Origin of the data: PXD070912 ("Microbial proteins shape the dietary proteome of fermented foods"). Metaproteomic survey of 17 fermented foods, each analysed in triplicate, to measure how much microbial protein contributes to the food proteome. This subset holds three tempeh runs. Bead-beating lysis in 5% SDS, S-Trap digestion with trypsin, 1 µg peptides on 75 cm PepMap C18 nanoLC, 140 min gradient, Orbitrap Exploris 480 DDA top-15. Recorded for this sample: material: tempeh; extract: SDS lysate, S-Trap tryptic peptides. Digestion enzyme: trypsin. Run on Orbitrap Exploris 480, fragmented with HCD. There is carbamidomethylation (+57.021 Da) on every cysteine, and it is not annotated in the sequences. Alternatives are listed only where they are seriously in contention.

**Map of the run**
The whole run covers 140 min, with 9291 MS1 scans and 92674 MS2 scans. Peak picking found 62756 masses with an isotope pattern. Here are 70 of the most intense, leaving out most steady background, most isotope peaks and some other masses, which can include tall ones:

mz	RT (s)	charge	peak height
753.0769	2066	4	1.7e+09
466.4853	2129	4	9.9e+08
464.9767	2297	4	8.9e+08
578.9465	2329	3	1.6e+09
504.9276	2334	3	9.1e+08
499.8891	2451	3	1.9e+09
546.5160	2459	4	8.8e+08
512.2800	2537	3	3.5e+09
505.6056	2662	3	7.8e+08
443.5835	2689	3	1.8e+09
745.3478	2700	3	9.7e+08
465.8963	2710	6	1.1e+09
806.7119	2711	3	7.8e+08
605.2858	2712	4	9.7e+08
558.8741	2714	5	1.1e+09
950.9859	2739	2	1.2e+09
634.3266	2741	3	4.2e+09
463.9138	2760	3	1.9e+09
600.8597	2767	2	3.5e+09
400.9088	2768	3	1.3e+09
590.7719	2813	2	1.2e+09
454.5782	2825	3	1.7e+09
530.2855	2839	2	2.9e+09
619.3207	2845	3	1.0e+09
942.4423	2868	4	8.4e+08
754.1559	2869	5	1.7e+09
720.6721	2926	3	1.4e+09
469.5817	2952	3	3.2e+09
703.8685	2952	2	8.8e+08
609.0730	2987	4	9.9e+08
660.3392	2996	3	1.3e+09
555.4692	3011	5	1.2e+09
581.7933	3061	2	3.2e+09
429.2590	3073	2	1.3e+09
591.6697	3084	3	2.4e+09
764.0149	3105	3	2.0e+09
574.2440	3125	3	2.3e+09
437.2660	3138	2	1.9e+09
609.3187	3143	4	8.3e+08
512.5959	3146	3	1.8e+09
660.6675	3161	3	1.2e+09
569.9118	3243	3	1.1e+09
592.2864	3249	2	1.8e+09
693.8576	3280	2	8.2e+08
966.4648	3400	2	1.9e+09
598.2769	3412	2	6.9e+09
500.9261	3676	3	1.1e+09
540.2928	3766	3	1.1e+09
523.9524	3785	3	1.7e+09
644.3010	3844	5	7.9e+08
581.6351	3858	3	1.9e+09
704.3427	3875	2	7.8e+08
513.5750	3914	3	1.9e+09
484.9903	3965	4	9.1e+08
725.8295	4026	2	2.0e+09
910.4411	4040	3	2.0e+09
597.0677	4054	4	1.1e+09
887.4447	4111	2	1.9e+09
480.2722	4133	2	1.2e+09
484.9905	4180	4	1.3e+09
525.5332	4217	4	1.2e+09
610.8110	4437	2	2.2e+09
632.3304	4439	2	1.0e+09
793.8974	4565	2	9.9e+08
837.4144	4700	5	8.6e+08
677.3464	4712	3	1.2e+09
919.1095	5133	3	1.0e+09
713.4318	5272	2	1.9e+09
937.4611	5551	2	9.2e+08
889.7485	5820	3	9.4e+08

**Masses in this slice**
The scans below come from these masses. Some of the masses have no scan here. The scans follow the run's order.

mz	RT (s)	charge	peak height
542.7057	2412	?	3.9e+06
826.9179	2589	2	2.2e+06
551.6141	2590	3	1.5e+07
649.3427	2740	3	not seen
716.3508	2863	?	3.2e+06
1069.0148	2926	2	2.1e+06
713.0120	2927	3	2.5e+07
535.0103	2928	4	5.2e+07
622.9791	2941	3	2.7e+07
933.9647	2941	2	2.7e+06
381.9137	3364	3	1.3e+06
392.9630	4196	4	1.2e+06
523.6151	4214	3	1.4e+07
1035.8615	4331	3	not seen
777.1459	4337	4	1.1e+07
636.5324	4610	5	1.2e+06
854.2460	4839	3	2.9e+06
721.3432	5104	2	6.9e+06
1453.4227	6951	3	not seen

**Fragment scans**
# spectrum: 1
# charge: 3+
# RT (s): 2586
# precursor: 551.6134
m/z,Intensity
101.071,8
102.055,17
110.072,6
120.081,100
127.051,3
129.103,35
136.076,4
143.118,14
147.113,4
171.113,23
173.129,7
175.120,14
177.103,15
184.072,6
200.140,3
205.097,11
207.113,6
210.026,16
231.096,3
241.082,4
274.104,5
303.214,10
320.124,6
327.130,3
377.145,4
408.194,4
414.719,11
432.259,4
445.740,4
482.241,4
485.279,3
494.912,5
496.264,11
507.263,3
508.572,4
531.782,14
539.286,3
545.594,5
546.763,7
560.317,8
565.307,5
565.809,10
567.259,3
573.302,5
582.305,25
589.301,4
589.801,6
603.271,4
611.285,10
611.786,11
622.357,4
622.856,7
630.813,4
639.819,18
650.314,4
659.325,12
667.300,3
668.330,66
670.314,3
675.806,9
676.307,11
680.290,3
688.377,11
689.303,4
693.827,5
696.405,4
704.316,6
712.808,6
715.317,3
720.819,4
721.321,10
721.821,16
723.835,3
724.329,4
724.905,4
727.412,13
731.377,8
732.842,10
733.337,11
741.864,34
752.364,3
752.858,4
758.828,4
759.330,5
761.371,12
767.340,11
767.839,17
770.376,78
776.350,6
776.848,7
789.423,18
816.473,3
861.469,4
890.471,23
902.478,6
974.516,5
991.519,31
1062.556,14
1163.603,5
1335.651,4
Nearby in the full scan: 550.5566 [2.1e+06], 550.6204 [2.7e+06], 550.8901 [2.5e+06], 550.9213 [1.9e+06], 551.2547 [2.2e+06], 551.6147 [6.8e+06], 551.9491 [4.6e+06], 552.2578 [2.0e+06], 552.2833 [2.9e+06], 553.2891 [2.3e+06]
Shortlist:
1. LGFGDTATTTQQEKR (confidence 0.99)
What each peak is: 175.120 y1+, 303.214 y2+, 432.259 y3+, 560.317 y4+, 688.377 y5+, 789.423 y6+, 890.471 y7+, 445.740 y7++, 991.519 y8+, 496.264 y8++, 1062.556 y9+, 531.782 y9++, 1163.603 y10+, 582.305 y10++, 639.819 y11++, 1335.651 y12+, 668.330 y12++, 741.864 y13++, 494.912 y13+++, 770.376 y14++, 171.113 b2+, 573.302 y10-H2O++, 630.813 y11-H2O++, 659.325 y12-H2O++, 761.371 y14-H2O++, 143.118 a2+, 177.103 internal GF-CO, 205.097 internal GF, 274.104 internal GDT, 320.124 internal FGD, 377.145 internal GFGD, 101.071 Q immonium, 102.055 E immonium, 120.081 F immonium

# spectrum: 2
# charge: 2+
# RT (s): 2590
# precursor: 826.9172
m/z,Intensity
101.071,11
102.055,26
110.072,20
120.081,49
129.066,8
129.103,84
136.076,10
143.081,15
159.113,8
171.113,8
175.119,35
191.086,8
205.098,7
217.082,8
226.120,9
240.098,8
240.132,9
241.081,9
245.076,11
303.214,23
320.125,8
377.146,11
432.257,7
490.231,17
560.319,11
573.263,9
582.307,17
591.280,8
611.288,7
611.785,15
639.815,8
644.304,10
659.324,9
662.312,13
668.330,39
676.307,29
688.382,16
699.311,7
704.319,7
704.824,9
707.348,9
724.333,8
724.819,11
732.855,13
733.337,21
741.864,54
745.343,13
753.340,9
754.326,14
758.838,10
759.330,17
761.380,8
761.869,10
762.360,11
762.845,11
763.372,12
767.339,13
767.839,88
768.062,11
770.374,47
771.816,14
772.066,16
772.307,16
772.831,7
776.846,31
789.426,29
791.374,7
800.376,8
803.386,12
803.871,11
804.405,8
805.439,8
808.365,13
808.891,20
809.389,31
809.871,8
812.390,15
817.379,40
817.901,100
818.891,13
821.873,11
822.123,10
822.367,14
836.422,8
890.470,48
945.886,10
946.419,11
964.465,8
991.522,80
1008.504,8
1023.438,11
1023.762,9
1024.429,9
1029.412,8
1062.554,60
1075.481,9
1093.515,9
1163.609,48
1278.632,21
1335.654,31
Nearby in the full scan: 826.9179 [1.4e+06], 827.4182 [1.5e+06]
The same neutral mass as scan 1, at another charge and at about the same time. Recurring here: scan 1's y9+, y10+, y10++, y11++, y12+, y12++, y13++ and y14++.
Shortlist:
1. LGFGDTATTTQQEKR (confidence 0.99)
What each peak is: 175.119 y1+, 303.214 y2+, 432.257 y3+, 560.319 y4+, 688.382 y5+, 789.426 y6+, 890.470 y7+, 991.522 y8+, 1062.554 y9+, 1163.609 y10+, 582.307 y10++, 1278.632 y11+, 639.815 y11++, 1335.654 y12+, 668.330 y12++, 741.864 y13++, 770.374 y14++, 171.113 b2+, 490.231 b5+, 591.280 b6+, 662.312 b7+, 763.372 b8+, 1093.515 b11+, 659.324 y12-H2O++, 732.855 y13-H2O++, 761.380 y14-H2O++, 761.869 y14-NH3++, 573.263 b6-H2O+, 644.304 b7-H2O+, 745.343 b8-H2O+, 817.901 prec-H2O++, 205.098 internal GF, 217.082 internal DT, 320.125 internal FGD, 377.146 internal GFGD, 101.071 Q immonium, 102.055 E immonium, 120.081 F immonium

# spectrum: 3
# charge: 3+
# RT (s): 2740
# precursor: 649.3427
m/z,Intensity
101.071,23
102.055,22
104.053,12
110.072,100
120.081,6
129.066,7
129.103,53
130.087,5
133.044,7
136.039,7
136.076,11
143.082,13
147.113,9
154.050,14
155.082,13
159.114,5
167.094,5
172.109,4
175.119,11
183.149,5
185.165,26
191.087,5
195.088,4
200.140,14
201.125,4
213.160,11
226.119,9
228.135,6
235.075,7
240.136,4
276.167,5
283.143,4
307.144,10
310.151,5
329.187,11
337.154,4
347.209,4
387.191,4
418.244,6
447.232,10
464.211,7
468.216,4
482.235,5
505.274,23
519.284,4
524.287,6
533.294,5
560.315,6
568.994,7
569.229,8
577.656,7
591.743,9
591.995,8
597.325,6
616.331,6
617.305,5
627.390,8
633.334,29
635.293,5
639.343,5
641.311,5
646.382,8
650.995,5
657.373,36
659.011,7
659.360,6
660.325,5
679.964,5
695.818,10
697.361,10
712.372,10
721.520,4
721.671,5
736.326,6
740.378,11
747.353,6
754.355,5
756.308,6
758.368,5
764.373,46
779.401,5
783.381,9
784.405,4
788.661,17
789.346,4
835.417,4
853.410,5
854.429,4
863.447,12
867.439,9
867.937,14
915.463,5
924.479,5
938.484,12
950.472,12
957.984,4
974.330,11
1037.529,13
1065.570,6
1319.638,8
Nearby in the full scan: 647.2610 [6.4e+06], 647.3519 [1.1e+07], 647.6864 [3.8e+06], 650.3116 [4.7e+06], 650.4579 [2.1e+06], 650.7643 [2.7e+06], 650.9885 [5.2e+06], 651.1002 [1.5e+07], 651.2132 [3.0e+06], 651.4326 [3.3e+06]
Shortlist:
1. VLGKTQPGGASSVMQSAATR (confidence 0.99)
What each peak is: 175.119 y1+, 276.167 y2+, 347.209 y3+, 418.244 y4+, 505.274 y5+, 633.334 y6+, 764.373 y7+, 863.447 y8+, 950.472 y9+, 1319.638 y14+, 660.325 y14++, 867.439 y18++, 213.160 b2+, 627.390 b6+, 747.353 y7-NH3+, 915.463 y19-NH3++, 1065.570 b12-H2O+, 533.294 b12-H2O++, 712.372 b15-H2O++, 185.165 a2+, 283.143 internal QPG, 101.071 Q immonium, 104.053 M immonium, 867.937 y18++ isotope

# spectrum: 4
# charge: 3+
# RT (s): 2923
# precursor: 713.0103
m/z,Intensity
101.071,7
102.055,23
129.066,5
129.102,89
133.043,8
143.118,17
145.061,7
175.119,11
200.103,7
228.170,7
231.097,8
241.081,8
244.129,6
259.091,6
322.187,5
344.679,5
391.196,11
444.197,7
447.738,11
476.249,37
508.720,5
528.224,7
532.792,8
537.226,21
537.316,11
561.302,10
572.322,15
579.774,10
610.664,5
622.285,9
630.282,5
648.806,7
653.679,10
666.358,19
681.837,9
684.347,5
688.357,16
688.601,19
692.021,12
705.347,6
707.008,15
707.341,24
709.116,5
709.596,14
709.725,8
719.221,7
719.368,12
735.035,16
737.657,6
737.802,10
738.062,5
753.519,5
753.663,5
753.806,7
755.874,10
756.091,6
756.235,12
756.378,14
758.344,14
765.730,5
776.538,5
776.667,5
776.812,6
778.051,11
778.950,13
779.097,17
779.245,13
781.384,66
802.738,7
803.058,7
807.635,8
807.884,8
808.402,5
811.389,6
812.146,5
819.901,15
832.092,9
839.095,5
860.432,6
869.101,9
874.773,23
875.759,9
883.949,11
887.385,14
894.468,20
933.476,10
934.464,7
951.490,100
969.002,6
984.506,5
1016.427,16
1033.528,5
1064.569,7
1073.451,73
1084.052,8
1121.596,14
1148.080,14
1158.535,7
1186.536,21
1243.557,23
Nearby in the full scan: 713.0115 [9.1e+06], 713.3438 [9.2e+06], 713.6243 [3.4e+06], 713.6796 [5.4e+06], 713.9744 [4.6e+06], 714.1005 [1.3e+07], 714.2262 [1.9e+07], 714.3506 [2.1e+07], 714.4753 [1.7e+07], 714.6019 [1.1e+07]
Shortlist:
1. SGEERAQEEGIGIDESKFR (confidence 0.99)
What each peak is: 175.119 y1+, 322.187 y2+, 537.316 y4+, 666.358 y5+, 781.384 y6+, 391.196 y6++, 894.468 y7+, 447.738 y7++, 951.490 y8+, 476.249 y8++, 1064.569 y9+, 532.792 y9++, 1121.596 y10+, 561.302 y10++, 145.061 b2+, 630.282 b6+, 758.344 b7+, 887.385 b8+, 444.197 b8++, 1016.427 b9+, 508.720 b9++, 1073.451 b10+, 537.226 b10++, 1186.536 b11+, 1243.557 b12+, 622.285 b12++, 933.476 y8-H2O+, 934.464 y8-NH3+, 681.837 y12-NH3++, 528.224 b10-H2O++, 1158.535 a11+, 707.008 prec-H2O+++, 707.341 prec-NH3+++, 200.103 internal AQ, 231.097 internal EE-CO, 241.081 internal EE-H2O, 259.091 internal EE, 101.071 Q immonium, 102.055 E immonium

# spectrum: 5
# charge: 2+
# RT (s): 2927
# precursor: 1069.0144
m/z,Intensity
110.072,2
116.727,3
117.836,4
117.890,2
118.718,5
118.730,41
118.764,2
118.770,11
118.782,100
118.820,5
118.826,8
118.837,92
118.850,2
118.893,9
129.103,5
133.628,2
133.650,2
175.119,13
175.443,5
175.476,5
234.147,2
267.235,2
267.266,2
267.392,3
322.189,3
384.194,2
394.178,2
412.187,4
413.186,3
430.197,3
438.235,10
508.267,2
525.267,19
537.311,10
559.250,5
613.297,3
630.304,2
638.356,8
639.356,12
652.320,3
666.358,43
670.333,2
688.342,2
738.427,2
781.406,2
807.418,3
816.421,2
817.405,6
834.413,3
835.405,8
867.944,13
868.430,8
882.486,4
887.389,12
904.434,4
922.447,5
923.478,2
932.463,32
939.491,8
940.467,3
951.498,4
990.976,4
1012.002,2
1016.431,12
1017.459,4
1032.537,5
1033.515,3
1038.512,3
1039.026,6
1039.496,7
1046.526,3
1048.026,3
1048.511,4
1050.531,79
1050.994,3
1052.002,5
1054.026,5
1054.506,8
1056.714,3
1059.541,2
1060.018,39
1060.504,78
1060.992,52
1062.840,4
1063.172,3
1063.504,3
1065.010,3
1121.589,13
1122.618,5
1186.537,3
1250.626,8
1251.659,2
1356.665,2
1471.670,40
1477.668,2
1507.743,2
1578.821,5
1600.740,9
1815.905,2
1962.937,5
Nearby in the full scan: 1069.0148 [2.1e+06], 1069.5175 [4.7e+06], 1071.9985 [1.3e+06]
Same neutral mass as scan 4, in a different charge state and at about the same time. Shared peaks include that scan's b9+, b11+, y1+, y2+, y4+, y5+, y8+ and y10+.
Shortlist:
1. SGEERAQEEGIGIDESKFR (confidence 0.99)
What each peak is: 175.119 y1+, 322.189 y2+, 537.311 y4+, 666.358 y5+, 951.498 y8+, 1121.589 y10+, 1250.626 y11+, 1507.743 y13+, 867.944 y15++, 932.463 y16++, 559.250 b5+, 887.389 b8+, 1016.431 b9+, 1186.537 b11+, 1356.665 b13+, 1471.670 b14+, 1600.740 b15+, 1962.937 b18+, 1060.018 prec-H2O++, 1060.504 prec-NH3++

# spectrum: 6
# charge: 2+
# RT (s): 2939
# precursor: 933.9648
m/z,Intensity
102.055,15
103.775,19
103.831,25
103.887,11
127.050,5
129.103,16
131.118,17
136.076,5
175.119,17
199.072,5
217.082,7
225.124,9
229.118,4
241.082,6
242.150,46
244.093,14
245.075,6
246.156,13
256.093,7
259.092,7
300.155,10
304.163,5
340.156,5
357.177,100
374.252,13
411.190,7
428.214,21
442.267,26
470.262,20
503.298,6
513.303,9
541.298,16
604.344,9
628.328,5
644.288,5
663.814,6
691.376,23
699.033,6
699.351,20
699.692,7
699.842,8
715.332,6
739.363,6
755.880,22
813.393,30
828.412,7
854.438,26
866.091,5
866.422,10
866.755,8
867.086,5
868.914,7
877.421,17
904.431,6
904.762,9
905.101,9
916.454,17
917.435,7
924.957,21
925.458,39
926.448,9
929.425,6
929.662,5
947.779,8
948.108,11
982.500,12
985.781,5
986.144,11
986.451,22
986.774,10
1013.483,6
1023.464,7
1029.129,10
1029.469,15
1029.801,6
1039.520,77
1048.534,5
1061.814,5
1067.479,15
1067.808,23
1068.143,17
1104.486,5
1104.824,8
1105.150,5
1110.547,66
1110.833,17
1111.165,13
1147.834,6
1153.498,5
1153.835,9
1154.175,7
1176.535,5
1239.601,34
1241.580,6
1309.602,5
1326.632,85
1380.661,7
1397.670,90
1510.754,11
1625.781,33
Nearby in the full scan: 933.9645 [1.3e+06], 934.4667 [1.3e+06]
Shortlist:
1. LQDIASEAGQYSTEKAR (confidence 0.99)
What each peak is: 175.119 y1+, 246.156 y2+, 374.252 y3+, 503.298 y4+, 604.344 y5+, 691.376 y6+, 854.438 y7+, 982.500 y8+, 1039.520 y9+, 1110.547 y10+, 1239.601 y11+, 1326.632 y12+, 663.814 y12++, 1397.670 y13+, 1510.754 y14+, 755.880 y14++, 1625.781 y15+, 813.393 y15++, 877.421 y16++, 242.150 b2+, 357.177 b3+, 470.262 b4+, 541.298 b5+, 628.328 b6+, 828.412 b8+, 1013.483 b10+, 1309.602 y12-NH3+, 868.914 y16-NH3++, 225.124 b2-NH3+, 340.156 b3-NH3+, 739.363 b7-H2O+, 442.267 a4+, 513.303 a5+, 924.957 prec-H2O++, 925.458 prec-NH3++, 199.072 internal SE-H2O, 217.082 internal SE, 229.118 internal DI, 244.093 internal QD, 300.155 internal DIA, 428.214 internal QDIA, 102.055 E immonium, 136.076 Y immonium

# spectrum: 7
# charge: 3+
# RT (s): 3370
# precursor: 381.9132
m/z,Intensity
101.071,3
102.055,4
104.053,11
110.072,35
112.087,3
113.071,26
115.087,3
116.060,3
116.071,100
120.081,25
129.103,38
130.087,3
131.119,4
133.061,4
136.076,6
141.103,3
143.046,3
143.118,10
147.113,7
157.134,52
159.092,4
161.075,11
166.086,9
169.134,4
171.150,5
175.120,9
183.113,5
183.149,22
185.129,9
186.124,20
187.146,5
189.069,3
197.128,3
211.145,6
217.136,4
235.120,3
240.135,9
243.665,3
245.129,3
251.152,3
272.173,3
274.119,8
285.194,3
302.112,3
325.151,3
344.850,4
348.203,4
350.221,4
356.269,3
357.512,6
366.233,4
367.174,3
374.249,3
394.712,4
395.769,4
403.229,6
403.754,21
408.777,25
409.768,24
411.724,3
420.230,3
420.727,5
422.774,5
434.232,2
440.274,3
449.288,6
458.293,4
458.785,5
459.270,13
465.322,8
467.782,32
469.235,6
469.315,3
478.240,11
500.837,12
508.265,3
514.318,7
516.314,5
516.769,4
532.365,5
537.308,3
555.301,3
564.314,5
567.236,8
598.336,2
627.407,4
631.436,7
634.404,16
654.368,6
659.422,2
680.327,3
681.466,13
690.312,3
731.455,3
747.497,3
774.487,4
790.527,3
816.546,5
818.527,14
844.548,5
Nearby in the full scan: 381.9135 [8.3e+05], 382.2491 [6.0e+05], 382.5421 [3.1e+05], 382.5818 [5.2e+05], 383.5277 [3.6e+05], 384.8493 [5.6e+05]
Shortlist:
1. AIGKVVIHPIP (confidence 0.98)
What each peak is: 116.071 y1+, 774.487 y7+, 185.129 b2+, 469.315 b5+, 681.466 b7+, 818.527 b8+, 409.768 b8++, 458.293 b9++, 211.145 y2-H2O+, 449.288 b9-H2O++, 157.134 a2+, 790.527 a8+, 285.194 internal GKV, 348.203 internal IHP, 350.221 internal VIH, 110.072 H immonium

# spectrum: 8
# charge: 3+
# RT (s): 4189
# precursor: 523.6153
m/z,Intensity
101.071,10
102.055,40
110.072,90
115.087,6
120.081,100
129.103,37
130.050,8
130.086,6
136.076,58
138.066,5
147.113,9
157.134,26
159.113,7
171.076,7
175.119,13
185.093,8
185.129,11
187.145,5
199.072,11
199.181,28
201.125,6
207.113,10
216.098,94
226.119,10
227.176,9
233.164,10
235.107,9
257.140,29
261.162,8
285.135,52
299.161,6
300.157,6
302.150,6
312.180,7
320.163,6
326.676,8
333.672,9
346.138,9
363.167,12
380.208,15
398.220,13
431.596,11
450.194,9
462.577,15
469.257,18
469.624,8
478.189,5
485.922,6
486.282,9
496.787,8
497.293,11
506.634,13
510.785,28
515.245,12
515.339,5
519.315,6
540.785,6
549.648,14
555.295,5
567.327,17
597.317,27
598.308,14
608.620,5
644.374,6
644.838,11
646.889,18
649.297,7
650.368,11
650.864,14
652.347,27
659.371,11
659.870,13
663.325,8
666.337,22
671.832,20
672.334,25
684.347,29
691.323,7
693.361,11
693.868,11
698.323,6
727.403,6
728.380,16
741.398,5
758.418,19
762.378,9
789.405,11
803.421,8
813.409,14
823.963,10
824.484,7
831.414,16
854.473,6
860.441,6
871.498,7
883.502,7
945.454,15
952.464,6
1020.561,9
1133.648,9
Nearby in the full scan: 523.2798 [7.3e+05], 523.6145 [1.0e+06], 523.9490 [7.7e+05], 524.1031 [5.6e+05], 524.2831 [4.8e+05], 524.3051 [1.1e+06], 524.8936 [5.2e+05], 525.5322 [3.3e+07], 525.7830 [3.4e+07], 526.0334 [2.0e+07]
Shortlist:
1. ILFDKYHPGFFGK (confidence 0.99)
What each peak is: 147.113 y1+, 555.295 y5+, 652.347 y6+, 326.676 y6++, 789.405 y7+, 952.464 y8+, 540.785 y9++, 671.832 y11++, 728.380 y12++, 485.922 y12+++, 227.176 b2+, 129.103 y1-H2O+, 130.086 y1-NH3+, 663.325 y11-NH3++, 199.181 a2+, 302.150 internal PGF, 110.072 H immonium, 120.081 F immonium, 136.076 Y immonium, 672.334 y11++ isotope

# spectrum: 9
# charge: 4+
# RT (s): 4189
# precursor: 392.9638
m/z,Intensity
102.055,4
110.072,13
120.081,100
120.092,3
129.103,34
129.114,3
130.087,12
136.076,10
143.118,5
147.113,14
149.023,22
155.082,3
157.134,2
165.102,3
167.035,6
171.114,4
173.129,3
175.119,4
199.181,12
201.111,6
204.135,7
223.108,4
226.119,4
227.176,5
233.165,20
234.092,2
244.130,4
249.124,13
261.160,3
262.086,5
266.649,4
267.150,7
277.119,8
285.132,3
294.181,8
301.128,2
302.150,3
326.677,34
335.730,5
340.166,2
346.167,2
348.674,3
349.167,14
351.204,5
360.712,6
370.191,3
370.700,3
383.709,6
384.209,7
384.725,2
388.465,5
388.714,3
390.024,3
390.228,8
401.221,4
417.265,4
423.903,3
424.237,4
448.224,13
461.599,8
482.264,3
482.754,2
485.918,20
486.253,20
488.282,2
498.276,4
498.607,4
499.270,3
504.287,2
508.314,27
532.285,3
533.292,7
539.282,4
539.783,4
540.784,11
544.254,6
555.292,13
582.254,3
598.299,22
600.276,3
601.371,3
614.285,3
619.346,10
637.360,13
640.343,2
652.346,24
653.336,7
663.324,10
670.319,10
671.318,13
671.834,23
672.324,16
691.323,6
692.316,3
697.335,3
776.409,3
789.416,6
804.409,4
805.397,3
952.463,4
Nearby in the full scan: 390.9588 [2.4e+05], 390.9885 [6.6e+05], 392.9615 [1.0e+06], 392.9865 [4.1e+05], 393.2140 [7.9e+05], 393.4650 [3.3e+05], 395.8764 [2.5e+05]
Same neutral mass as scan 8, in a different charge state and at about the same time. Shared peaks include scan 8's y5+, y6+, y6++, y7+, y8+, y9++, y11++ and y12+++.
Shortlist:
1. ILFDKYHPGFFGK (confidence 0.99)
What each peak is: 147.113 y1+, 204.135 y2+, 351.204 y3+, 498.276 y4+, 555.292 y5+, 652.346 y6+, 326.677 y6++, 789.416 y7+, 952.463 y8+, 540.784 y9++, 598.299 y10++, 671.834 y11++, 448.224 y11+++, 485.918 y12+++, 227.176 b2+, 129.103 y1-H2O+, 130.087 y1-NH3+, 663.324 y11-NH3++, 499.270 b8-NH3++, 199.181 a2+, 388.465 prec-H2O++++, 155.082 internal PG, 233.165 internal LF-CO, 244.130 internal DK, 261.160 internal LF, 301.128 internal YH, 302.150 internal PGF, 544.254 internal DKYH, 110.072 H immonium, 120.081 F immonium, 136.076 Y immonium, 388.714 prec-H2O++++ isotope, 486.253 y12+++ isotope

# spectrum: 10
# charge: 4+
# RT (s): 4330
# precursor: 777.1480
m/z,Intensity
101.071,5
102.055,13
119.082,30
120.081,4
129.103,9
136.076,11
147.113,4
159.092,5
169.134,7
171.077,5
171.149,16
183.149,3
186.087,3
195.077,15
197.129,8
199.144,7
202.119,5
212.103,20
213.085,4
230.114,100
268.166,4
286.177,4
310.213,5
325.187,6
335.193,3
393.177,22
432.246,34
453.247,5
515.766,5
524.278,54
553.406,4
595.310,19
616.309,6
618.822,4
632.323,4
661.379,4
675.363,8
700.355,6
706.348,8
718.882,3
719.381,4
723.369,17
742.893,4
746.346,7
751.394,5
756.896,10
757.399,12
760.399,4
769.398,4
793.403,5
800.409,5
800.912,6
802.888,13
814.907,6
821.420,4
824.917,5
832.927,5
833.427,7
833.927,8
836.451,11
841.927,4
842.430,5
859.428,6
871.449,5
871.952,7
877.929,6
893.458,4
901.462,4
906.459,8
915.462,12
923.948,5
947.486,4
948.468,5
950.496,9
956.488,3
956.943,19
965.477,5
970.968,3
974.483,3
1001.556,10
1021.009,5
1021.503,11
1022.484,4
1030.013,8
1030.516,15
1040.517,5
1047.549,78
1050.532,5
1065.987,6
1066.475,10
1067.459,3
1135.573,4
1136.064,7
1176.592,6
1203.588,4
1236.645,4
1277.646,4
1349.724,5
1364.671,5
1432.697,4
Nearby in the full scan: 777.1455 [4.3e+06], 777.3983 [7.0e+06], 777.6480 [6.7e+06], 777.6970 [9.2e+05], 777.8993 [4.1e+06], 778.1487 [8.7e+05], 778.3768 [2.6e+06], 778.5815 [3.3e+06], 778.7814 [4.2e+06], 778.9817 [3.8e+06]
Shortlist:
1. TQYPLSGSHDKFAPVLSTEPNIQYPSTK (confidence 0.99)
What each peak is: 147.113 y1+, 335.193 y3+, 432.246 y4+, 595.310 y5+, 723.369 y6+, 836.451 y7+, 950.496 y8+, 1047.549 y9+, 524.278 y9++, 1176.592 y10+, 1277.646 y11+, 1364.671 y12+, 230.114 b2+, 393.177 b3+, 1432.697 b13+, 814.907 b15++, 871.449 b16++, 1030.013 b19++, 129.103 y1-H2O+, 706.348 y6-NH3+, 1030.516 y9-NH3+, 515.766 y9-NH3++, 212.103 b2-H2O+, 213.085 b2-NH3+, 906.459 b17-NH3++, 956.488 b18-H2O++, 1021.009 b19-H2O++, 1021.503 b19-NH3++, 202.119 a2+, 169.134 internal PV-CO, 197.129 internal PV, 268.166 internal APV, 310.213 internal PVL, 325.187 internal PNI, 453.247 internal PNIQ, 616.309 internal PNIQY, 101.071 Q immonium, 102.055 E immonium, 120.081 F immonium, 136.076 Y immonium, 871.952 b16++ isotope

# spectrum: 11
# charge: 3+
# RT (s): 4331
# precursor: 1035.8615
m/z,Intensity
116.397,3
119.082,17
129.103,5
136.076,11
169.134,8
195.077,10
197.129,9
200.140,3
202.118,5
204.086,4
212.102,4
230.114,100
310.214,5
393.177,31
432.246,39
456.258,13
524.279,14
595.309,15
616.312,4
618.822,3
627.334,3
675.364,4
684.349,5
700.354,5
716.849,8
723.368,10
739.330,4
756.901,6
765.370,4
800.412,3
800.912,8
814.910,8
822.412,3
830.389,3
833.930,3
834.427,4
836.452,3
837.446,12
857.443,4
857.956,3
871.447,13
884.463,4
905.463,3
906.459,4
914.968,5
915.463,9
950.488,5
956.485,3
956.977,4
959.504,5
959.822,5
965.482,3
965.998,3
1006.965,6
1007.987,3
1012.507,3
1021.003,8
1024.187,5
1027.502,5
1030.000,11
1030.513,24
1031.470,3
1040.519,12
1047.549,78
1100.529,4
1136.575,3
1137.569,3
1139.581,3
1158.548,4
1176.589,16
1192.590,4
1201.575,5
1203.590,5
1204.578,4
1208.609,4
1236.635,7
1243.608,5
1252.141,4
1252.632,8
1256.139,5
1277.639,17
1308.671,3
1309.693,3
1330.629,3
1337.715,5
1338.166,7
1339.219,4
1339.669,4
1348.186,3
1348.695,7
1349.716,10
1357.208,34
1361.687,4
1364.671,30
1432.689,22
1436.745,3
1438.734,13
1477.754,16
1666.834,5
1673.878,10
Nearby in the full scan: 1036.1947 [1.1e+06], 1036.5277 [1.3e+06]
The same neutral mass as scan 10, in a different charge state and at about the same time. Shared peaks include that scan's y6+, y7+, y8+, y9+, y9++, y10+, y11+ and y12+.
Shortlist:
1. TQYPLSGSHDKFAPVLSTEPNIQYPSTK (confidence 0.99)
What each peak is: 432.246 y4+, 595.309 y5+, 723.368 y6+, 836.452 y7+, 950.488 y8+, 1047.549 y9+, 524.279 y9++, 1176.589 y10+, 1277.639 y11+, 1364.671 y12+, 1477.754 y13+, 1673.878 y15+, 837.446 y15++, 1136.575 y20++, 1208.609 y22++, 1252.141 y23++, 1308.671 y24++, 1357.208 y25++, 1438.734 y26++, 230.114 b2+, 393.177 b3+, 1432.689 b13+, 716.849 b13++, 765.370 b14++, 814.910 b15++, 871.447 b16++, 914.968 b17++, 965.482 b18++, 1030.000 b19++, 1256.139 b23++, 129.103 y1-H2O+, 1030.513 y9-NH3+, 1243.608 y23-NH3++, 1348.186 y25-H2O++, 1348.695 y25-NH3++, 212.102 b2-H2O+, 906.459 b17-NH3++, 956.485 b18-H2O++, 956.977 b18-NH3++, 1021.003 b19-H2O++, 202.118 a2+, 169.134 internal PV-CO, 197.129 internal PV, 310.214 internal PVL, 616.312 internal PNIQY, 627.334 internal PVLSTE, 136.076 Y immonium, 915.463 b17++ isotope, 1252.632 y23++ isotope

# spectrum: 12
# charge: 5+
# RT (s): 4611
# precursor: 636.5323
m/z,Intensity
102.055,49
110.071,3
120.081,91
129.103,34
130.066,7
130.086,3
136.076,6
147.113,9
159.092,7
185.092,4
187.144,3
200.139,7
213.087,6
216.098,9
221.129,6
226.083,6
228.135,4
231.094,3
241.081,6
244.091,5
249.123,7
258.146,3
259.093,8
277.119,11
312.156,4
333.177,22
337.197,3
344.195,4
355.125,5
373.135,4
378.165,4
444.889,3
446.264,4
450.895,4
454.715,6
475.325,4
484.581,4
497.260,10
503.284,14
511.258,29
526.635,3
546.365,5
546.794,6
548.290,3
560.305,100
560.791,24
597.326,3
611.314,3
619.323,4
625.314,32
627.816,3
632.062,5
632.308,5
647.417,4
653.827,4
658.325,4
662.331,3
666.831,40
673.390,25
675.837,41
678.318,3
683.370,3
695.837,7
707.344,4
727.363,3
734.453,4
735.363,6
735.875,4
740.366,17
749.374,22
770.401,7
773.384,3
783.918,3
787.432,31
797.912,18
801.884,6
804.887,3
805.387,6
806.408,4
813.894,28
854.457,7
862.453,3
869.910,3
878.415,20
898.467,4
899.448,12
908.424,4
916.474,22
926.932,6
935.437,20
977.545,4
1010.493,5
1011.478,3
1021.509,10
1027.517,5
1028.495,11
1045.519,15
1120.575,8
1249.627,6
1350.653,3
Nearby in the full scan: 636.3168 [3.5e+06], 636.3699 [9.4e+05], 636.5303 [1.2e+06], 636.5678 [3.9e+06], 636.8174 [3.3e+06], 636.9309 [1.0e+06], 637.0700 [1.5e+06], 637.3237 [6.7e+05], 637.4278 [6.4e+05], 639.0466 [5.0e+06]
Shortlist:
1. KLETYNIFEHDPDFKNPIGWSTAVTKK (confidence 0.90)
What each peak is: 147.113 y1+, 475.325 y4+, 546.365 y5+, 647.417 y6+, 734.453 y7+, 977.545 y9+, 749.374 b6+, 862.453 b7+, 695.837 b11++, 801.884 b13++, 878.415 b22+++, 129.103 y1-H2O+, 130.086 y1-NH3+, 1120.575 b9-H2O+, 560.791 b9-H2O++, 735.363 b12-H2O++, 102.055 E immonium, 110.071 H immonium, 120.081 F immonium, 136.076 Y immonium, 159.092 W immonium
Probably co-isolated: TNKPHESNIVETFEENLGGIGEK [z=4] - 216.098 b2+, 333.177 y3+, 344.195 b3+, 446.264 y4+, 503.284 y5+, 560.305 y6+, 673.390 y7+, 707.344 b6+, 787.432 y8+, 908.424 b8+, 916.474 y9+, 1021.509 b9+, 1045.519 y10+, 1249.627 b11+

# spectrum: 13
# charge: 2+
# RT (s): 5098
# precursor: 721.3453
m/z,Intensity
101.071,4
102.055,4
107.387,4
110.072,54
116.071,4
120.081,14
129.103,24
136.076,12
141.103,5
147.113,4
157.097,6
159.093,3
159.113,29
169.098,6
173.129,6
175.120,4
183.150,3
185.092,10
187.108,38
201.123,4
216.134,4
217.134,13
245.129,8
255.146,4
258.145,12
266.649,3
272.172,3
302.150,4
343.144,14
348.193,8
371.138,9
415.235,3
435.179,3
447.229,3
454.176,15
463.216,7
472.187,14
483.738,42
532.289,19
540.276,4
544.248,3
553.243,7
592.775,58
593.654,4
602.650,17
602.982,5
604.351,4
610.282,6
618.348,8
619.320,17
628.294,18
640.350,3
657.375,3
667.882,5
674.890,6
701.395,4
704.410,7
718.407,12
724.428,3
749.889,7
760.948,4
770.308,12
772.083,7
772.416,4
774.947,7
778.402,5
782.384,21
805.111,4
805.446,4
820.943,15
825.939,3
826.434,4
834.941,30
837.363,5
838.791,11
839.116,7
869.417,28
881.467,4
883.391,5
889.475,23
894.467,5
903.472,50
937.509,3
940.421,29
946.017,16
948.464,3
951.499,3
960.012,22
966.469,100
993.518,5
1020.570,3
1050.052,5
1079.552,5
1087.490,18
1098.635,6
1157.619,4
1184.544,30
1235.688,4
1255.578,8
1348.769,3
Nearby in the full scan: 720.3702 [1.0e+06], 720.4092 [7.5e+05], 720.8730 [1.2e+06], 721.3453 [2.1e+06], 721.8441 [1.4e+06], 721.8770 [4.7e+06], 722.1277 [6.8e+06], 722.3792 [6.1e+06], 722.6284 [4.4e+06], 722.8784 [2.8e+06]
Shortlist:
1. SVAPFGLCFN(deam)SNK (confidence 0.95)
What each peak is: 147.113 y1+, 463.216 y4+, 610.282 y5+, 770.308 y6+, 883.391 y7+, 940.421 y8+, 1087.490 y9+, 544.248 y9++, 1184.544 y10+, 592.775 y10++, 1255.578 y11+, 628.294 y11++, 187.108 b2+, 258.145 b3+, 129.103 y1-H2O+, 169.098 b2-H2O+, 159.113 a2+, 302.150 internal PFG, 415.235 internal VAPF, 120.081 F immonium

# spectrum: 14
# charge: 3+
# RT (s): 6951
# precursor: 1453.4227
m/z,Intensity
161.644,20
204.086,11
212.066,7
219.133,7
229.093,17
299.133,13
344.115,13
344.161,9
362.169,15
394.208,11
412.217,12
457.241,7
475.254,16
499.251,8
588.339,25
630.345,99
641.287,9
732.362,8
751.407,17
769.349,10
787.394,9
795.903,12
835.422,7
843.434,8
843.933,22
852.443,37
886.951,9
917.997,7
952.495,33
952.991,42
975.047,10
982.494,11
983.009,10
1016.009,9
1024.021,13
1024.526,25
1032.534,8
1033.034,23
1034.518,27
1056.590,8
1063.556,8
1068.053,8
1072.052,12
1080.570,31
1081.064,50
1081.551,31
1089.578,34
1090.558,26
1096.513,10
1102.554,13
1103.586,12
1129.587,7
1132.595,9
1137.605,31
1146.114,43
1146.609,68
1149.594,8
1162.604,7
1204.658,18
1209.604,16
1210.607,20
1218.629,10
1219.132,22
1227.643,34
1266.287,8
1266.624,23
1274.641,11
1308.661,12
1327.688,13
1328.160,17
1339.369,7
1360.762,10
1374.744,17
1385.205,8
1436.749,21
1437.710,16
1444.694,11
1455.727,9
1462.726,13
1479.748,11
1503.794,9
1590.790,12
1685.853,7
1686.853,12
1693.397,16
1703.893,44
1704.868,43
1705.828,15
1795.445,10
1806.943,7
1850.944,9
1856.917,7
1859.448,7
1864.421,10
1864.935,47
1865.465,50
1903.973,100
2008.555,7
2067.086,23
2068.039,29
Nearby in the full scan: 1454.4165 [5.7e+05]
Shortlist:
1. NNDPSLQGNRLGPVQLPYTLLYPSSEEGLTFRGIPNSISI at M+1 (confidence 0.99)
What each peak is: 219.133 y2+, 630.345 y6+, 1204.658 y11+, 1503.794 y14+, 1806.943 y17+, 1903.973 y18+, 952.495 y18++, 1090.558 y20++, 1327.688 y24++, 229.093 b2+, 344.115 b3+, 641.287 b6+, 769.349 b7+, 1096.513 b10+, 1209.604 b11+, 1266.624 b12+, 1462.726 b14+, 1590.790 b15+, 795.903 b15++, 1703.893 b16+, 852.443 b16++, 982.494 b18++, 1033.034 b19++, 1089.578 b20++, 1146.114 b21++, 1227.643 b22++, 1864.421 b34++, 1081.551 y20-H2O++, 212.066 b2-NH3+, 787.394 b15-NH3++, 1685.853 b16-H2O+, 1686.853 b16-NH3+, 843.434 b16-H2O++, 843.933 b16-NH3++, 1024.021 b19-H2O++, 1024.526 b19-NH3++, 1080.570 b20-H2O++, 1081.064 b20-NH3++, 1137.605 b21-NH3++, 1218.629 b22-H2O++, 1219.132 b22-NH3++, 299.133 internal PNS, 344.161 internal PYT-H2O, 362.169 internal PYT, 412.217 internal IPNS, 475.254 internal LPYT, 499.251 internal PNSIS, 588.339 internal PYTLL, 751.407 internal PYTLLY, 952.991 y18++ isotope, 1146.609 b21++ isotope, 1210.607 b11+ isotope, 1864.935 b34++ isotope

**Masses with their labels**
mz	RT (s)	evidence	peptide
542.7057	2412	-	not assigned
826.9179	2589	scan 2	LGFGDTATTTQQEKR
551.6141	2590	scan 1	LGFGDTATTTQQEKR
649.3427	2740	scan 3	VLGKTQPGGASSVMQSAATR
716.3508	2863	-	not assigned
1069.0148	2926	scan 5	SGEERAQEEGIGIDESKFR
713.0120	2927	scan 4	SGEERAQEEGIGIDESKFR
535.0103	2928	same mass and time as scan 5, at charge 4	SGEERAQEEGIGIDESKFR
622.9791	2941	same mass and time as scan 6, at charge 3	LQDIASEAGQYSTEKAR
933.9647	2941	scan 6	LQDIASEAGQYSTEKAR
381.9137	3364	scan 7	AIGKVVIHPIP
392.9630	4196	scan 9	ILFDKYHPGFFGK
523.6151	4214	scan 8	ILFDKYHPGFFGK
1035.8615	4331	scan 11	TQYPLSGSHDKFAPVLSTEPNIQYPSTK
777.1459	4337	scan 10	TQYPLSGSHDKFAPVLSTEPNIQYPSTK
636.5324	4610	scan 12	KLETYNIFEHDPDFKNPIGWSTAVTKK
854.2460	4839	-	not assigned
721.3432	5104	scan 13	SVAPFGLCFN(deam)SNK
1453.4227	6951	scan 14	NNDPSLQGNRLGPVQLPYTLLYPSSEEGLTFRGIPNSISI at M+1